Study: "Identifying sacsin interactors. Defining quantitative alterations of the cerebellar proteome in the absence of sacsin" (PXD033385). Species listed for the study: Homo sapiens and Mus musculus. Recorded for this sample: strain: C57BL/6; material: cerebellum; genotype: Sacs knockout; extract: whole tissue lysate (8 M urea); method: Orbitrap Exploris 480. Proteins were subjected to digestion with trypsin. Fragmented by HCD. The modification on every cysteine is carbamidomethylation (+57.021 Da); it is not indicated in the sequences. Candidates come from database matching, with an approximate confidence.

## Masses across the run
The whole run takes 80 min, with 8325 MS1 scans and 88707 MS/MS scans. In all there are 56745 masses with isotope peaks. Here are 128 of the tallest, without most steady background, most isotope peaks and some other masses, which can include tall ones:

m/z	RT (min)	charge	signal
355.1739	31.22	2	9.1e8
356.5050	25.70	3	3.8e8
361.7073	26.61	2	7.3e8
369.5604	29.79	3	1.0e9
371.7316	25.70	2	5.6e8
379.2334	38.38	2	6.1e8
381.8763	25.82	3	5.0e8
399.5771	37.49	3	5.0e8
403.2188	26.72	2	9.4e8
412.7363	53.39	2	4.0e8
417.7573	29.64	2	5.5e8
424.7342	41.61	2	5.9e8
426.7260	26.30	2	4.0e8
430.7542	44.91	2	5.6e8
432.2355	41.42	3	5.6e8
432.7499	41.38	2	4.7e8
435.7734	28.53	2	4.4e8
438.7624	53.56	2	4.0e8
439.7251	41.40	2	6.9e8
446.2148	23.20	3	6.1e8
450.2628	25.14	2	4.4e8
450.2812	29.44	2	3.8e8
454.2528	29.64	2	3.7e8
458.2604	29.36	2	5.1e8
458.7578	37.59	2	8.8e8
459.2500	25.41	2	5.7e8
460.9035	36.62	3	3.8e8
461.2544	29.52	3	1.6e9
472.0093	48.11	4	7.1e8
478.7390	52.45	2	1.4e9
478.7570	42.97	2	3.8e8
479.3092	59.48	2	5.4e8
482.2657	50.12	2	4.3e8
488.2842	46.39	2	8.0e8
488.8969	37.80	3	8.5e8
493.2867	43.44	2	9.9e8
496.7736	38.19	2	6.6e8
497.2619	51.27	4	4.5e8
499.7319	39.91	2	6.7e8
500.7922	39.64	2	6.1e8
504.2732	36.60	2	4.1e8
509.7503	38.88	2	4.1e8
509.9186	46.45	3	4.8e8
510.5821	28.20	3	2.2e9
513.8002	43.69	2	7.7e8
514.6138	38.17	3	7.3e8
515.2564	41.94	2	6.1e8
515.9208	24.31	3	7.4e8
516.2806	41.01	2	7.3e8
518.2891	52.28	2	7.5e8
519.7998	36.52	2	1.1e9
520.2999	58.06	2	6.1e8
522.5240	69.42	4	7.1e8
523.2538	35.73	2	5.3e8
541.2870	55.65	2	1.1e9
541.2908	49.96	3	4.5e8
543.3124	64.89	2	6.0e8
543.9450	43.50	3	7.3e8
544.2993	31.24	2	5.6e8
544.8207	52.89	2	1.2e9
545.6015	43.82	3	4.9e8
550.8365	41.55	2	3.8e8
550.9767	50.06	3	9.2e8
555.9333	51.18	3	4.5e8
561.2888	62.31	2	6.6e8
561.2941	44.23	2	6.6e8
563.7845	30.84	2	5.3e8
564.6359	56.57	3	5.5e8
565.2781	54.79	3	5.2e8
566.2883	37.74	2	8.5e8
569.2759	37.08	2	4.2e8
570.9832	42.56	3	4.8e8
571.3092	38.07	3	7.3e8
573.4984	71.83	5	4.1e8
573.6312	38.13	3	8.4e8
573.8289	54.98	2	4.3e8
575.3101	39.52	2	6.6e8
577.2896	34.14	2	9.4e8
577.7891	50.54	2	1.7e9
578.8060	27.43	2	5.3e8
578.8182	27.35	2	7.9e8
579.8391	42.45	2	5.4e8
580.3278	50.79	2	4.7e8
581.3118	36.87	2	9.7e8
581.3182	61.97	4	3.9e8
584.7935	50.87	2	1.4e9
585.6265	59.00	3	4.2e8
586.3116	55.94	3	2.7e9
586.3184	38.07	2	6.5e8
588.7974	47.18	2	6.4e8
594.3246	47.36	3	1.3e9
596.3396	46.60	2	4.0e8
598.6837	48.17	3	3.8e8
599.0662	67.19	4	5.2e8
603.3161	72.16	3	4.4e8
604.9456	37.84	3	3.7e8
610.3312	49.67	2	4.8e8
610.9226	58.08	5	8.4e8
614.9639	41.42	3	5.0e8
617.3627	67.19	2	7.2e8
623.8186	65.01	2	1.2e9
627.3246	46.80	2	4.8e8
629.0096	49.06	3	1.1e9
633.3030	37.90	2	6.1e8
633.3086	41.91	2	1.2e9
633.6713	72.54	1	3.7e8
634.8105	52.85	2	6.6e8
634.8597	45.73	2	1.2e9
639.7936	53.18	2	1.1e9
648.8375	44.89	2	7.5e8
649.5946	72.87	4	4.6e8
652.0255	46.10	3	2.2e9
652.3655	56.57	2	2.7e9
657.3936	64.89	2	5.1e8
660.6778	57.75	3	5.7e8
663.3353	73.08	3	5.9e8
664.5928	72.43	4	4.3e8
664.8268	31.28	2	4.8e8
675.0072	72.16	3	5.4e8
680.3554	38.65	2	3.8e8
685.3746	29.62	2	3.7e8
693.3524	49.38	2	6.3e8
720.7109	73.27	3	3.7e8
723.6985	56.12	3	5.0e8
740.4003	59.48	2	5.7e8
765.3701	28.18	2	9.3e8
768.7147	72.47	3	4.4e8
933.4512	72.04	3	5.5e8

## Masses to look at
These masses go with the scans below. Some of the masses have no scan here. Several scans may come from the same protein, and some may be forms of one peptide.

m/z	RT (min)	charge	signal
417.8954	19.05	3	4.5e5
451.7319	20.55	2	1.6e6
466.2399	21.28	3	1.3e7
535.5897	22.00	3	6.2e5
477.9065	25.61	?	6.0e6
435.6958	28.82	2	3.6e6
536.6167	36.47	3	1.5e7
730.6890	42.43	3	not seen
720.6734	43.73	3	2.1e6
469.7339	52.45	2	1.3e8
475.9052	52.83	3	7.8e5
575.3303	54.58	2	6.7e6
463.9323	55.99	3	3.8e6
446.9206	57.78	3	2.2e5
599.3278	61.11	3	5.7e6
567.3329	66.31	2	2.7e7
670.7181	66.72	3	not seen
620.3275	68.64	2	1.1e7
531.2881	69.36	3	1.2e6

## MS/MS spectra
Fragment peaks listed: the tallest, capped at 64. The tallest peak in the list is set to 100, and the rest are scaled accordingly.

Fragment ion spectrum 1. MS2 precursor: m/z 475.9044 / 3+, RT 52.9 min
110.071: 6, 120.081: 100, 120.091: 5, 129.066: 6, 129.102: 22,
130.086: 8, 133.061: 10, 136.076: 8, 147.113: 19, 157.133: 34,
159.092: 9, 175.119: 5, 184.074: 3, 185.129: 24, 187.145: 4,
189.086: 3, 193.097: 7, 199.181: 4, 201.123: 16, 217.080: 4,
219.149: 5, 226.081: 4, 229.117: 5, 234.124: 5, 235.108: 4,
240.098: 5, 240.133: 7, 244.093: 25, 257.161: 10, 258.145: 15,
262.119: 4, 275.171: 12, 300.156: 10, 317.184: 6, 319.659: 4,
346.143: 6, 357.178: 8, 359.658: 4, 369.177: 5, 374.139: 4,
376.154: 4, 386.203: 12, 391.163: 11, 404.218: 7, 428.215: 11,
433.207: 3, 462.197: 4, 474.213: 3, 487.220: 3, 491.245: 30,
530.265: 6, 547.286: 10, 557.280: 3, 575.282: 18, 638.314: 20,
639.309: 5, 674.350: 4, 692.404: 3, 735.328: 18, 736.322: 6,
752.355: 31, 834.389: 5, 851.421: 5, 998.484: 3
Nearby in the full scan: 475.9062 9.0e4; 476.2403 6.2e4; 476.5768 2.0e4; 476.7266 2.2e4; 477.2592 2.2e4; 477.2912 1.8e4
Likeliest peptide: ALDQFVNFSEQK, near certain
Source protein: Structural maintenance of chromosomes protein 3 (Smc3, Q9CW03)
Explained peaks:
120.081,imm F
129.102,y(1)-H2O
130.086,y(1)-NH3
147.113,y(1)
157.133,a(2)
185.129,b(2)
189.086,int SE-CO
201.123,int LD-CO
217.080,int SE
229.117,int LD
234.124,int NF-CO
235.108,int FS
244.093,int DQ
257.161,y(2)-H2O
258.145,y(2)-NH3
262.119,int NF
275.171,y(2)
300.156,b(3)
319.659,y(5)(2+)
357.178,int LDQ
386.203,y(3)-H2O
391.163,int DQF
404.218,y(3)
428.215,b(4)
474.213,y(4)-NH3
491.245,y(4)
547.286,a(5)
575.282,b(5)
638.314,y(5)
674.350,b(6)
735.328,y(6)-NH3
752.355,y(6)
834.389,y(7)-NH3
851.421,y(7)
998.484,y(8)

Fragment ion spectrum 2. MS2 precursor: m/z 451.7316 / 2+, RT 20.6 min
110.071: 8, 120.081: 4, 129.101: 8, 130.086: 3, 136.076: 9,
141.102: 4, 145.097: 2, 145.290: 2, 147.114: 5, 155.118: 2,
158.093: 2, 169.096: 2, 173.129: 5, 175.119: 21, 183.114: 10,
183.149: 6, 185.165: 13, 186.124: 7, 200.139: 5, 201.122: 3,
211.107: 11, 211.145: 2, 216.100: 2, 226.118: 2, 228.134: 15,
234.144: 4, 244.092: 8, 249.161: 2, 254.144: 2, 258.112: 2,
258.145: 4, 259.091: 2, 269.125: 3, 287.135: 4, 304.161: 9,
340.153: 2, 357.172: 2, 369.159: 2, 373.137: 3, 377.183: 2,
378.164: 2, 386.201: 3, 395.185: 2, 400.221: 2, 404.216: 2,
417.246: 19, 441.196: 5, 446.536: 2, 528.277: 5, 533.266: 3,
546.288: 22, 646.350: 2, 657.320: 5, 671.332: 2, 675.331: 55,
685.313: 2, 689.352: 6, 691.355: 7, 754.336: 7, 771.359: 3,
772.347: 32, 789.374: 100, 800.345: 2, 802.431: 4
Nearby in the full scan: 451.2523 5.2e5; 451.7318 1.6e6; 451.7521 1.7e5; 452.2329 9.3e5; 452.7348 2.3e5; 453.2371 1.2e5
Likeliest peptide: INEEIER, long shot or LNEEIER, long shot or LNEELER, long shot
These differ only by I and L, which have the same mass.
Source protein: Cullin-3 (Cul3, Q9JLV5) (or a close relative)
Explained peaks (first sequence):
158.093,y(1)-NH3
175.119,y(1)
200.139,a(2)
211.107,b(2)-NH3
228.134,b(2)
244.092,int NE
259.091,int EE
287.135,y(2)-NH3
304.161,y(2)
340.153,b(3)-NH3
373.137,int NEE
400.221,y(3)-NH3
417.246,y(3)
528.277,y(4)-H2O
546.288,y(4)
657.320,y(5)-H2O
675.331,y(5)
771.359,y(6)-H2O
772.347,y(6)-NH3
789.374,y(6)

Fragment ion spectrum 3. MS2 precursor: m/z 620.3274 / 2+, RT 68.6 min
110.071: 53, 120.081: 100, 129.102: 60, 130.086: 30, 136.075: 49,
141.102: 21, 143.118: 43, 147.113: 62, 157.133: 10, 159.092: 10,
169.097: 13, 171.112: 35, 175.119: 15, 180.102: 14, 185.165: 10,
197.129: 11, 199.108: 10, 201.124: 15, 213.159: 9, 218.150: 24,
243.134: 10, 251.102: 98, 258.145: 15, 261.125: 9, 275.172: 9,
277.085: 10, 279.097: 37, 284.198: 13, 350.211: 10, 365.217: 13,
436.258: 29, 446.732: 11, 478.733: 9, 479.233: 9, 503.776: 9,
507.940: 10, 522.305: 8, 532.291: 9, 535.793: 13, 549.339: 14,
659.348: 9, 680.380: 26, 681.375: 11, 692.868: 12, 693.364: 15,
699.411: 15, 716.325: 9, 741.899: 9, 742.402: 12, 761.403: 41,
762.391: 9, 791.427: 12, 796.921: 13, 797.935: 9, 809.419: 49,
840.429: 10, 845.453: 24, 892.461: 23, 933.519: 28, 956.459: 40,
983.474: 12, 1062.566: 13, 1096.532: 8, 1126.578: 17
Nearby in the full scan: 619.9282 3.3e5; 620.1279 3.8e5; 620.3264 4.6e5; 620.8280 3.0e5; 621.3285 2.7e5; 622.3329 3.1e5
Likeliest peptide: LGLM[Oxidation]EMIAFAK, near certain
Source protein: Glycerol-3-phosphate dehydrogenase [NAD(+)], cytoplasmic (Gpd1, P13707) (or a close relative)
Explained peaks:
120.081,imm F
129.102,y(1)-H2O
130.086,y(1)-NH3
143.118,a(2)
147.113,y(1)
171.112,b(2)
201.124,y(2)-NH3
218.150,y(2)
275.172,y(5)(2+)
284.198,b(3)
365.217,y(3)
436.258,y(4)
446.732,y(8)-CH4SO(2+)
478.733,y(8)(2+)
479.233,y(8)(2+) M+1
549.339,y(5)
680.380,y(6)
809.419,y(7)
892.461,y(8)-CH4SO
956.459,y(8)
1062.566,y(10)-CH4SO

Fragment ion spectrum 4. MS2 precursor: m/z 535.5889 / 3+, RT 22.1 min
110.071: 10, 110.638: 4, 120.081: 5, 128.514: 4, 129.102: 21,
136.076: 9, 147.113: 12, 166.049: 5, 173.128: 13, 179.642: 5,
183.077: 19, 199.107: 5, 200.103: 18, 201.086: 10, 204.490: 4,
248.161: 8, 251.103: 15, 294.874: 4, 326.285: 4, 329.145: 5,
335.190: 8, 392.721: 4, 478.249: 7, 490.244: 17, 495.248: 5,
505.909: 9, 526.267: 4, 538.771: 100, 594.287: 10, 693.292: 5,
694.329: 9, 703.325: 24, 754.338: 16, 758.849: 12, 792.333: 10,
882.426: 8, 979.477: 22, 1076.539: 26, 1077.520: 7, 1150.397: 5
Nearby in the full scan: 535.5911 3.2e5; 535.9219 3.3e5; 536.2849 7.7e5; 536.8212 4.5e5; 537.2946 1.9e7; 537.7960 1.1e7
Likeliest peptide: AQEAEPPKSEESFR, very likely
Source protein: Protein unc-13 homolog A (Unc13a, Q4KUS2)
Explained peaks:
120.081,imm F
183.077,b(2)-NH3
200.103,b(2)
201.086,int EA
329.145,b(3)
490.244,y(8)(2+)
538.771,y(9)(2+)
594.287,y(10)-H2O(2+)
694.329,y(12)-H2O(2+)
703.325,y(12)(2+)
754.338,y(6)
758.849,y(13)-NH3(2+)
882.426,y(7)
979.477,y(8)
1076.539,y(9)

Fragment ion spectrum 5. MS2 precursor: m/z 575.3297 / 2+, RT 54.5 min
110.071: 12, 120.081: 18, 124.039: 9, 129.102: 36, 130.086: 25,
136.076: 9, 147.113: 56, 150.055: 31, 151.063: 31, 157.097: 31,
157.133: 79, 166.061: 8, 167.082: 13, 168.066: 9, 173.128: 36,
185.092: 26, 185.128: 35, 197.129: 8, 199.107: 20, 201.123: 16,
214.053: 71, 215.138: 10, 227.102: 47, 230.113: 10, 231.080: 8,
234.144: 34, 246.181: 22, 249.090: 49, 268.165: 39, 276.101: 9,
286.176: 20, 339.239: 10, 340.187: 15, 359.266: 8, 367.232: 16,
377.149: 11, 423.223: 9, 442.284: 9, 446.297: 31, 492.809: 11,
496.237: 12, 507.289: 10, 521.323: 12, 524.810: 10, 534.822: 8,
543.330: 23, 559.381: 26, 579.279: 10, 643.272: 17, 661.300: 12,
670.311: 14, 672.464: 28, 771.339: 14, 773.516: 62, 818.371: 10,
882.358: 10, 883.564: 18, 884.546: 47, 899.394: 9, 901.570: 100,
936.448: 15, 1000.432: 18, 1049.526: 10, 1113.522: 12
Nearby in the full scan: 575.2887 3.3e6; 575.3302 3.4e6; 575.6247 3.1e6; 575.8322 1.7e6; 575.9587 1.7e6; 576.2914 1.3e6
Likeliest peptide: TM[Oxidation]QTLLSLVK, near certain
Source protein: Hypoxanthine-guanine phosphoribosyltransferase (Hprt1, P00493)
Explained peaks:
129.102,y(1)-H2O
130.086,y(1)-NH3
147.113,y(1)
185.092,b(2)-CH4SO
231.080,b(2)-H2O
246.181,y(2)
249.090,b(2)
359.266,y(3)
377.149,b(3)
442.284,y(8)-H2O(2+)
446.297,y(4)
492.809,y(9)-CH4SO(2+)
524.810,y(9)(2+)
543.330,p-CH4SO(2+)
559.381,y(5)
672.464,y(6)
773.516,y(7)
883.564,y(8)-H2O
884.546,y(8)-NH3
901.570,y(8)
Likely also present: ALTVPELTQQM[Oxidation]FDSK [z=3] - b(2) 185.128, y(2) 234.144, b(3) 286.176, y(4) 496.237, y(5) 643.272, y(6) 771.339, y(7) 899.394, y(9) 1113.522

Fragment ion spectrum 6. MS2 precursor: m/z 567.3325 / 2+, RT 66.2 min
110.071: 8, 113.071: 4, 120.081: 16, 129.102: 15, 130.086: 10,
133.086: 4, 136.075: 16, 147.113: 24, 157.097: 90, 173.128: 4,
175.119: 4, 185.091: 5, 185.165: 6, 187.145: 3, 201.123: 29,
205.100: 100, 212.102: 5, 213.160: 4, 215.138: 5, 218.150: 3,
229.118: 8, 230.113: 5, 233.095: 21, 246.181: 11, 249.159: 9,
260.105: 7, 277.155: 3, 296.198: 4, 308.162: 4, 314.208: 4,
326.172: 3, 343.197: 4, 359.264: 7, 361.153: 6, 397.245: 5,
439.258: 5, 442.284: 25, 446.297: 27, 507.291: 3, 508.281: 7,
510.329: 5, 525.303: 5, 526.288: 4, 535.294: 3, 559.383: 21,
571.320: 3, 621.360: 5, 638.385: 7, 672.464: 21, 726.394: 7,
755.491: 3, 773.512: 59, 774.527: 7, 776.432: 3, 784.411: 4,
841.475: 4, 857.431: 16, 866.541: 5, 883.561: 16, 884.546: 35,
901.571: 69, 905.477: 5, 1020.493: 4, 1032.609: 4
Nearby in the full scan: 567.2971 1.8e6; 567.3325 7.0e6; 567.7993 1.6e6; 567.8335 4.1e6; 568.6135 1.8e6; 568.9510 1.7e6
Relative to scan 5, the neutral mass is about 15.99 Da lighter. The peaks in common include that scan's y(1), y(2), y(3), y(4), y(5), y(6), y(7) and y(8). Moved by the same mass: scan 5's b(2) to 233.095, b(3) to 361.153.
Likeliest peptide: TMQTLLSLVK, near certain
Source protein: Hypoxanthine-guanine phosphoribosyltransferase (Hprt1, P00493)
Explained peaks:
129.102,y(1)-H2O
130.086,y(1)-NH3
147.113,y(1)
173.128,int LS-CO
185.165,int LV-CO
187.145,int TL-CO
201.123,int LS
205.100,a(2)
212.102,int QT-H2O
213.160,int LV
215.138,int TL
230.113,int QT
233.095,b(2)
246.181,y(2)
260.105,int MQ
296.198,int LLS-H2O
314.208,int LLS
343.197,int QTL
359.264,y(3)
361.153,b(3)
442.284,y(8)-H2O(2+)
446.297,y(4)
559.383,y(5)
672.464,y(6)
773.512,y(7)
883.561,y(8)-H2O
884.546,y(8)-NH3
901.571,y(8)
1032.609,y(9)

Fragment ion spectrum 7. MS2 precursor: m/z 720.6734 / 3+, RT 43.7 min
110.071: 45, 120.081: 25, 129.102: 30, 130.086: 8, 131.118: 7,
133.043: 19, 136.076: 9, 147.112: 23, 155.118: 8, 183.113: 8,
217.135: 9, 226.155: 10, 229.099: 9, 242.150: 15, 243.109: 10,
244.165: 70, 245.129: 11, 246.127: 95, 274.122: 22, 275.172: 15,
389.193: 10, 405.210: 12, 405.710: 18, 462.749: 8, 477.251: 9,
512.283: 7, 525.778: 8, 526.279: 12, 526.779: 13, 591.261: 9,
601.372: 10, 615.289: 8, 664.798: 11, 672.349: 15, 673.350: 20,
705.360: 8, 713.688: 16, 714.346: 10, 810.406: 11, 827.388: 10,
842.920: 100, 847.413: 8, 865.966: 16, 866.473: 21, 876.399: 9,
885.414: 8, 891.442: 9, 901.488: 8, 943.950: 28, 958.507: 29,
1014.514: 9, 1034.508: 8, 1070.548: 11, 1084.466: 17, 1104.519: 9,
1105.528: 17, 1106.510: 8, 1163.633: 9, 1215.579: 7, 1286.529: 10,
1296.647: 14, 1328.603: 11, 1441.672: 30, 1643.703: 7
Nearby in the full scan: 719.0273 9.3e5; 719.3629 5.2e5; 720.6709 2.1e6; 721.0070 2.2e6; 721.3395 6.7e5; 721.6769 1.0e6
Likeliest peptide: CLSDPGPHPEPGEGEPFIPK, very likely
Source protein: Sodium/hydrogen exchanger 1 (Slc9a1, Q61165)
Explained peaks:
110.071,imm H
120.081,imm F
129.102,y(1)-H2O
130.086,y(1)-NH3
133.043,a(1)
147.112,y(1)
217.135,int PF-CO
226.155,y(2)-H2O
244.165,y(2)
245.129,int PF
246.127,a(2)
274.122,b(2)
389.193,int PGPH
526.779,y(10)-H2O(2+)
601.372,y(5)
615.289,int PGPHPE
842.920,y(16)(2+)
943.950,y(18)(2+)
1070.548,y(10)
1296.647,y(12)

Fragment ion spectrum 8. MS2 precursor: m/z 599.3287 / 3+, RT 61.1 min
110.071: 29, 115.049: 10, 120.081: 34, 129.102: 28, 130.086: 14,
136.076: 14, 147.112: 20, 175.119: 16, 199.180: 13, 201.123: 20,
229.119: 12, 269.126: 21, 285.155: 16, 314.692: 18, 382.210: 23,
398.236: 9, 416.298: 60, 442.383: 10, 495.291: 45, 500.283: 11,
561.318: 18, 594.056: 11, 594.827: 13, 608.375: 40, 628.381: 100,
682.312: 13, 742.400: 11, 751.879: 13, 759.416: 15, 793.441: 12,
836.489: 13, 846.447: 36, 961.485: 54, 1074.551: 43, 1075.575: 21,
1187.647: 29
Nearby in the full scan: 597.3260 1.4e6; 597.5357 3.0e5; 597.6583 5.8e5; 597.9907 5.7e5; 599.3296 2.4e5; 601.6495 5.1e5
Likeliest peptide: GGPGGGLIIIDSMPDIRK, near certain
Source protein: Protein unc-13 homolog A (Unc13a, Q4KUS2)
Explained peaks:
115.049,b(2)
129.102,y(1)-H2O
130.086,y(1)-NH3
147.112,y(1)
201.123,int ID-CO
229.119,int ID
269.126,b(4)
285.155,int GGGL
314.692,y(5)(2+)
382.210,int PGGGL
416.298,y(3)
495.291,int PGGGLI
628.381,y(5)
742.400,y(6)-NH3
759.416,y(6)
846.447,y(7)
961.485,y(8)
1074.551,y(9)
1187.647,y(10)

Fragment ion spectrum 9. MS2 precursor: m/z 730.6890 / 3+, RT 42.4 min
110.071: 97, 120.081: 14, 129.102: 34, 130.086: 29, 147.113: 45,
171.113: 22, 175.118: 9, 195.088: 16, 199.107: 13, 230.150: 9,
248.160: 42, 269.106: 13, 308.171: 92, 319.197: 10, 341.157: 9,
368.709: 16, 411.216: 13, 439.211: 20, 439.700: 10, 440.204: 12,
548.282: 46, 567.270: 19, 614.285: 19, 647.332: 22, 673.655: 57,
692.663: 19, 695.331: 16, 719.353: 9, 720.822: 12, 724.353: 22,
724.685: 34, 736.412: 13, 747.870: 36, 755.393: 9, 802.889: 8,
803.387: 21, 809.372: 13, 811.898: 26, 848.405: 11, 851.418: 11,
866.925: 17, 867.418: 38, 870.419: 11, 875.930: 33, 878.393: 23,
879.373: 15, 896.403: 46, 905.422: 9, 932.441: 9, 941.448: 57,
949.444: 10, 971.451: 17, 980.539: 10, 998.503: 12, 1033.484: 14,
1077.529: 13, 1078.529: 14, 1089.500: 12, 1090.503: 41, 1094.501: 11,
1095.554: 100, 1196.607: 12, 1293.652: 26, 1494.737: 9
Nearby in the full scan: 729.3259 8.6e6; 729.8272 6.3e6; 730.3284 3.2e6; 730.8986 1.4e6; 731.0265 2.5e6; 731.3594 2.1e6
Likeliest peptide: unknown

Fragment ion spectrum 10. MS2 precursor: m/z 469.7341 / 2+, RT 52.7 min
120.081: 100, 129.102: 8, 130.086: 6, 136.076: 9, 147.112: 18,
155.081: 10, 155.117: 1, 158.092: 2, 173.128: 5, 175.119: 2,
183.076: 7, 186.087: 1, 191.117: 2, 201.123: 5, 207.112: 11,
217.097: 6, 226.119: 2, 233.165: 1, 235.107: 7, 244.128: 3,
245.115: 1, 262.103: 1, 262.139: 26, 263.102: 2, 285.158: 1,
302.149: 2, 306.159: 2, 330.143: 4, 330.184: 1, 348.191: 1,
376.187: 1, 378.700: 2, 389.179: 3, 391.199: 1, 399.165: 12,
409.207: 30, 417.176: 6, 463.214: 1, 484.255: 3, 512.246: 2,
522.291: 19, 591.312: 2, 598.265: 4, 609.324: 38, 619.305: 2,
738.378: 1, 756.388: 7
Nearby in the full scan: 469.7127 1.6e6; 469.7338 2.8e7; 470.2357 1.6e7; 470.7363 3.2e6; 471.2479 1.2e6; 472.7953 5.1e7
Likeliest peptide: no peptide assigned

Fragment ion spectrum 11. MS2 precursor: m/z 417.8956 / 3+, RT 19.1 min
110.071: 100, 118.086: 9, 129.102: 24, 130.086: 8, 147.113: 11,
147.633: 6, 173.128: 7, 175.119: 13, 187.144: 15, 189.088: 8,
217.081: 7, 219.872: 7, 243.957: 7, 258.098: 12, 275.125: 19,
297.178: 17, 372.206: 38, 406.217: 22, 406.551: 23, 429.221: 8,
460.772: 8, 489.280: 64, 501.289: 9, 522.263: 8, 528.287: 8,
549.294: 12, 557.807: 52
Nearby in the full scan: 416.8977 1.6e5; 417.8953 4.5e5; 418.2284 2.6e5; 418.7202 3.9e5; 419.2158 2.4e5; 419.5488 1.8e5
Likeliest peptide: HHGLVDRVYR, near certain
Source protein: CREB-regulated transcription coactivator 1 (Crtc1, Q68ED7)
Explained peaks:
110.071,imm H
175.119,y(1)
275.125,b(2)
297.178,y(4)(2+)
372.206,y(9)(3+)
460.772,y(7)(2+)
489.280,y(8)(2+)
549.294,y(9)-NH3(2+)
557.807,y(9)(2+)

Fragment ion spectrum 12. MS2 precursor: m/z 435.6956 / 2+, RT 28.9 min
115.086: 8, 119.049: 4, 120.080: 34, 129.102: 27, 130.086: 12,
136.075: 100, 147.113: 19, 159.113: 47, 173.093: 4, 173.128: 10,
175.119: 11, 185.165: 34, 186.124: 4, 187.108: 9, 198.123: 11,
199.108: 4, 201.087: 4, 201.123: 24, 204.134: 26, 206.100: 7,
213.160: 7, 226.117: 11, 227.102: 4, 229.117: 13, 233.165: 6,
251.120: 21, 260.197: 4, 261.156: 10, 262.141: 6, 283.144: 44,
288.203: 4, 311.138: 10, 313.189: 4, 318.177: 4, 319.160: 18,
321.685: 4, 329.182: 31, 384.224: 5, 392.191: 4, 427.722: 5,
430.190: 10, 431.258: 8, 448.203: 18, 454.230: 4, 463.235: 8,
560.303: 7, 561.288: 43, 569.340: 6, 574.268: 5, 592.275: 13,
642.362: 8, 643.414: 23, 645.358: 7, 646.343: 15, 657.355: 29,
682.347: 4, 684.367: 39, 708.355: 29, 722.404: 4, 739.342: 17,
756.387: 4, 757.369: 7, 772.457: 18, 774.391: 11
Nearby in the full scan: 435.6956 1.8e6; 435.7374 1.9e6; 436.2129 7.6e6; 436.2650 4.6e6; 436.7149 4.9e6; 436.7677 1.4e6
Likeliest peptide: MFEAMGGK, near certain
Source protein: Protein unc-13 homolog A (Unc13a, Q4KUS2) (or a close relative)
Explained peaks:
120.080,imm F
129.102,y(1)-H2O
130.086,y(1)-NH3
147.113,y(1)
186.124,y(2)-H2O
187.108,y(2)-NH3
204.134,y(2)
251.120,a(2)
261.156,y(3)
392.191,y(4)
463.235,y(5)
574.268,y(6)-H2O
592.275,y(6)
739.342,y(7)
Likely also present: VIPELNGK [z=2] - b(2) 213.160, y(3) 318.177, y(4) 431.258, y(5) 560.303, y(6) 657.355

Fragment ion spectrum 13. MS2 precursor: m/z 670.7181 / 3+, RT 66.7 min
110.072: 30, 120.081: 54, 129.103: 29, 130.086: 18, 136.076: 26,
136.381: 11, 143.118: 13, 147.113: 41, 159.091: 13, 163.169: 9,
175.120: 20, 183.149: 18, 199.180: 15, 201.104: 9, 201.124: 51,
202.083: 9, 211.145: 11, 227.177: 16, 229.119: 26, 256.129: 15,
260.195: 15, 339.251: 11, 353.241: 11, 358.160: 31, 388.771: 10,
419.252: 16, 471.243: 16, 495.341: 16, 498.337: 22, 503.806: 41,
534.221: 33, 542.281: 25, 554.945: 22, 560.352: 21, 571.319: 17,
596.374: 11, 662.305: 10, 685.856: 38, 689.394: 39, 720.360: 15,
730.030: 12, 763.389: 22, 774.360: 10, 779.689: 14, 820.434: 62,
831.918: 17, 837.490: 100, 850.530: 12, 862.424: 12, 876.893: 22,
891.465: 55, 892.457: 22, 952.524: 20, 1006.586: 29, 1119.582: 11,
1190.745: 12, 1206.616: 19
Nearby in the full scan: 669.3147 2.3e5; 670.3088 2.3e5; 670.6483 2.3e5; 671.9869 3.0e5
Likeliest peptide: RKPIPLVSDLAMSLVQSR, very likely
Source protein: Protein unc-13 homolog A (Unc13a, Q4KUS2)
Explained peaks:
175.120,y(1)
353.241,b(6)(2+)
495.341,b(4)
503.806,b(9)(2+)
560.352,b(10)(2+)
689.394,y(6)
820.434,y(7)
891.465,y(8)
1119.582,y(10)
1190.745,b(11)
1206.616,y(11)

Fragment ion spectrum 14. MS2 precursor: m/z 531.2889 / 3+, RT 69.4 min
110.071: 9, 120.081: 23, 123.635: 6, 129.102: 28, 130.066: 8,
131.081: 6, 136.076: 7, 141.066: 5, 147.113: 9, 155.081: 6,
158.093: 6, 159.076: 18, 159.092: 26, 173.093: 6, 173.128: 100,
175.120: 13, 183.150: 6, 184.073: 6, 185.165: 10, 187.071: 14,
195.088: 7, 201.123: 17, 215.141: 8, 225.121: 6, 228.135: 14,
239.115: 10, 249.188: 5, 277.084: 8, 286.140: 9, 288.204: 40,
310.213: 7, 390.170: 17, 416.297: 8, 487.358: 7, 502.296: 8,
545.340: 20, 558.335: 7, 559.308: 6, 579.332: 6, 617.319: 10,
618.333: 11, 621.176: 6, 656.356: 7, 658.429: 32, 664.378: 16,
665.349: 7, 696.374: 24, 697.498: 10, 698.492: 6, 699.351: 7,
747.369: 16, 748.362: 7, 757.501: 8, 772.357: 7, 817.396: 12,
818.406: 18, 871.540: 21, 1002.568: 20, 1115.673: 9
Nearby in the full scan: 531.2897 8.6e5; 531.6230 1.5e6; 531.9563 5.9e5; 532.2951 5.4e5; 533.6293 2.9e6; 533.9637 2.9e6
Likeliest peptide: SIM[Oxidation]ELMNVLELRK, near certain
Source protein: Structural maintenance of chromosomes protein 3 (Smc3, Q9CW03)
Explained peaks:
129.102,y(1)-H2O
147.113,y(1)
173.128,a(2)
201.123,b(2)
390.170,int IM[Oxidation]E
416.297,y(3)
545.340,y(4)
558.335,y(9)(2+)
658.429,y(5)
664.378,y(11)-CH4SO(2+)
696.374,y(11)(2+)
757.501,y(6)
871.540,y(7)
1002.568,y(8)
1115.673,y(9)

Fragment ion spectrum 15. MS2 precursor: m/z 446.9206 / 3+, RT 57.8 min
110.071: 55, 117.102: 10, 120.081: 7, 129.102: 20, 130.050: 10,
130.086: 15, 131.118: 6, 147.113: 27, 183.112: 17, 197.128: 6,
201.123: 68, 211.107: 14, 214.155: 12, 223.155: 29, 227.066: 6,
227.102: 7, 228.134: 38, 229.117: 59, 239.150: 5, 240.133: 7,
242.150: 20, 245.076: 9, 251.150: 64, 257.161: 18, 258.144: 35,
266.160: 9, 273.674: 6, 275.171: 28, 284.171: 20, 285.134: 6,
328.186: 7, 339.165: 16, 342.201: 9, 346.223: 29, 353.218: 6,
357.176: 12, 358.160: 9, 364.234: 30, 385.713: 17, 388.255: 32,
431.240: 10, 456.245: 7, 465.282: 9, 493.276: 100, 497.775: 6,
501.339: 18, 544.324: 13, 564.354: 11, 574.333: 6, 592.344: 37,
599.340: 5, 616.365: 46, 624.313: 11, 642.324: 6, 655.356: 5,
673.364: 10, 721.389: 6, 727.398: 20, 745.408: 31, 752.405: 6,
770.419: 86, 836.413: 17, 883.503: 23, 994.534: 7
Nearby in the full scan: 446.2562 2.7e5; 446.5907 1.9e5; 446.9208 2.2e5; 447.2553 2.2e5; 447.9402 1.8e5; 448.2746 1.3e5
Likeliest peptide: VEVQLPELFHK, very likely
Source protein: Voltage-gated potassium channel subunit beta-2 (Kcnab2, P62482)
Explained peaks:
110.071,imm H
120.081,imm F
129.102,y(1)-H2O
130.086,y(1)-NH3
147.113,y(1)
201.123,a(2)
211.107,b(2)-H2O
229.117,b(2)
266.160,y(2)-H2O
284.171,y(2)
328.186,b(3)
339.165,int EVQ-H2O
357.176,int EVQ
385.713,y(6)(2+)
431.240,y(3)
456.245,b(4)
497.775,y(8)-NH3(2+)
544.324,y(4)
624.313,int PELFH
655.356,y(5)-H2O
673.364,y(5)
752.405,y(6)-H2O
770.419,y(6)
883.503,y(7)
994.534,y(8)-NH3

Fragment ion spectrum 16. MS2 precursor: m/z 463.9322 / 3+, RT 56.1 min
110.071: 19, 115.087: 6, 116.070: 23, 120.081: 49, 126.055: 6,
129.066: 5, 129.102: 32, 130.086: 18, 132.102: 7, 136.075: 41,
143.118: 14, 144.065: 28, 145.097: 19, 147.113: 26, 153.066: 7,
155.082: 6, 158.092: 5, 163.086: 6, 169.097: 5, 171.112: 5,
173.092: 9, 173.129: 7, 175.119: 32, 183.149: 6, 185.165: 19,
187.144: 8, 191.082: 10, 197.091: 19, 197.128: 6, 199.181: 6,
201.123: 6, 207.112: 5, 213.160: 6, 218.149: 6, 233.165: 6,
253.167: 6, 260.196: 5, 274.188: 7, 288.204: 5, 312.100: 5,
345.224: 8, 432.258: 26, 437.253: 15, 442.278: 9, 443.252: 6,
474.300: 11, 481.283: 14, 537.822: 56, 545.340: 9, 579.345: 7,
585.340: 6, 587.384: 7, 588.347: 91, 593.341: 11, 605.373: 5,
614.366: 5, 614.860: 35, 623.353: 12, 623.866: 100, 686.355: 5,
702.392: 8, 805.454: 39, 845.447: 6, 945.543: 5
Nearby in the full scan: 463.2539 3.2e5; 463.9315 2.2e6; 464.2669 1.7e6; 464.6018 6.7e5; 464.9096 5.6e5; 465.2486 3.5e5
Likeliest peptide: [Acetyl]-TATLRPYLSAVR, near certain
Source protein: Actin-related protein 2/3 complex subunit 4 (Arpc4, P59999)
Explained peaks:
116.070,a(1)
136.075,imm Y
143.118,int AV-CO
144.065,b(1)
145.097,int AT-CO
155.082,int AT-H2O
158.092,y(1)-NH3
171.112,int AV
173.092,int AT
173.129,int LS-CO
175.119,y(1)
197.091,b(2)-H2O
201.123,int LS
274.188,y(2)
345.224,y(3)
432.258,y(4)
442.278,int ATLR
481.283,y(8)(2+)
537.822,y(9)(2+)
545.340,y(5)
579.345,y(10)-H2O(2+)
585.340,b(5)
588.347,y(10)(2+)
614.860,y(11)-H2O(2+)
623.866,y(11)(2+)
805.454,y(7)
845.447,b(7)

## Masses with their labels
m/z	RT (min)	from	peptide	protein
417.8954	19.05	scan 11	HHGLVDRVYR	Crtc1
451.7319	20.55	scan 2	INEEIER (I or L uncertain)	Cul3 (or a close relative)
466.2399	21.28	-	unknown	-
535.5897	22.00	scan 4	AQEAEPPKSEESFR	Unc13a
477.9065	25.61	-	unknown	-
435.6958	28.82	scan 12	MFEAMGGK	Unc13a (or a close relative)
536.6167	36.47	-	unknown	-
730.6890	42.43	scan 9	unknown	-
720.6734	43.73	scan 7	CLSDPGPHPEPGEGEPFIPK	Slc9a1
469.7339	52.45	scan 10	unknown	-
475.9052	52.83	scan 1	ALDQFVNFSEQK	Smc3
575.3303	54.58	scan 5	TM[Oxidation]QTLLSLVK	Hprt1
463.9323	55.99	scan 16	[Acetyl]-TATLRPYLSAVR	Arpc4
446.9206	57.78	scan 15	VEVQLPELFHK	Kcnab2
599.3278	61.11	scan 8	GGPGGGLIIIDSMPDIRK	Unc13a
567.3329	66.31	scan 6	TMQTLLSLVK	Hprt1
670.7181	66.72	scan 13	RKPIPLVSDLAMSLVQSR	Unc13a
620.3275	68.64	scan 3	LGLM[Oxidation]EMIAFAK	Gpd1 (or a close relative)
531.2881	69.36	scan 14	SIM[Oxidation]ELMNVLELRK	Smc3

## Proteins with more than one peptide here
- Scans 1 and 14: 2 peptides of Structural maintenance of chromosomes protein 3 (Smc3, Q9CW03). These scans cover residues 986-997 and 1013-1025 of its 1217 residues.
- Scans 4, 8, 12 and 13: 4 peptides of Protein unc-13 homolog A (Unc13a, Q4KUS2). These scans cover residues 426-439, 488-523 and 1278-1285 of its 1712 residues. 1 of the peptides could also come from a close relative.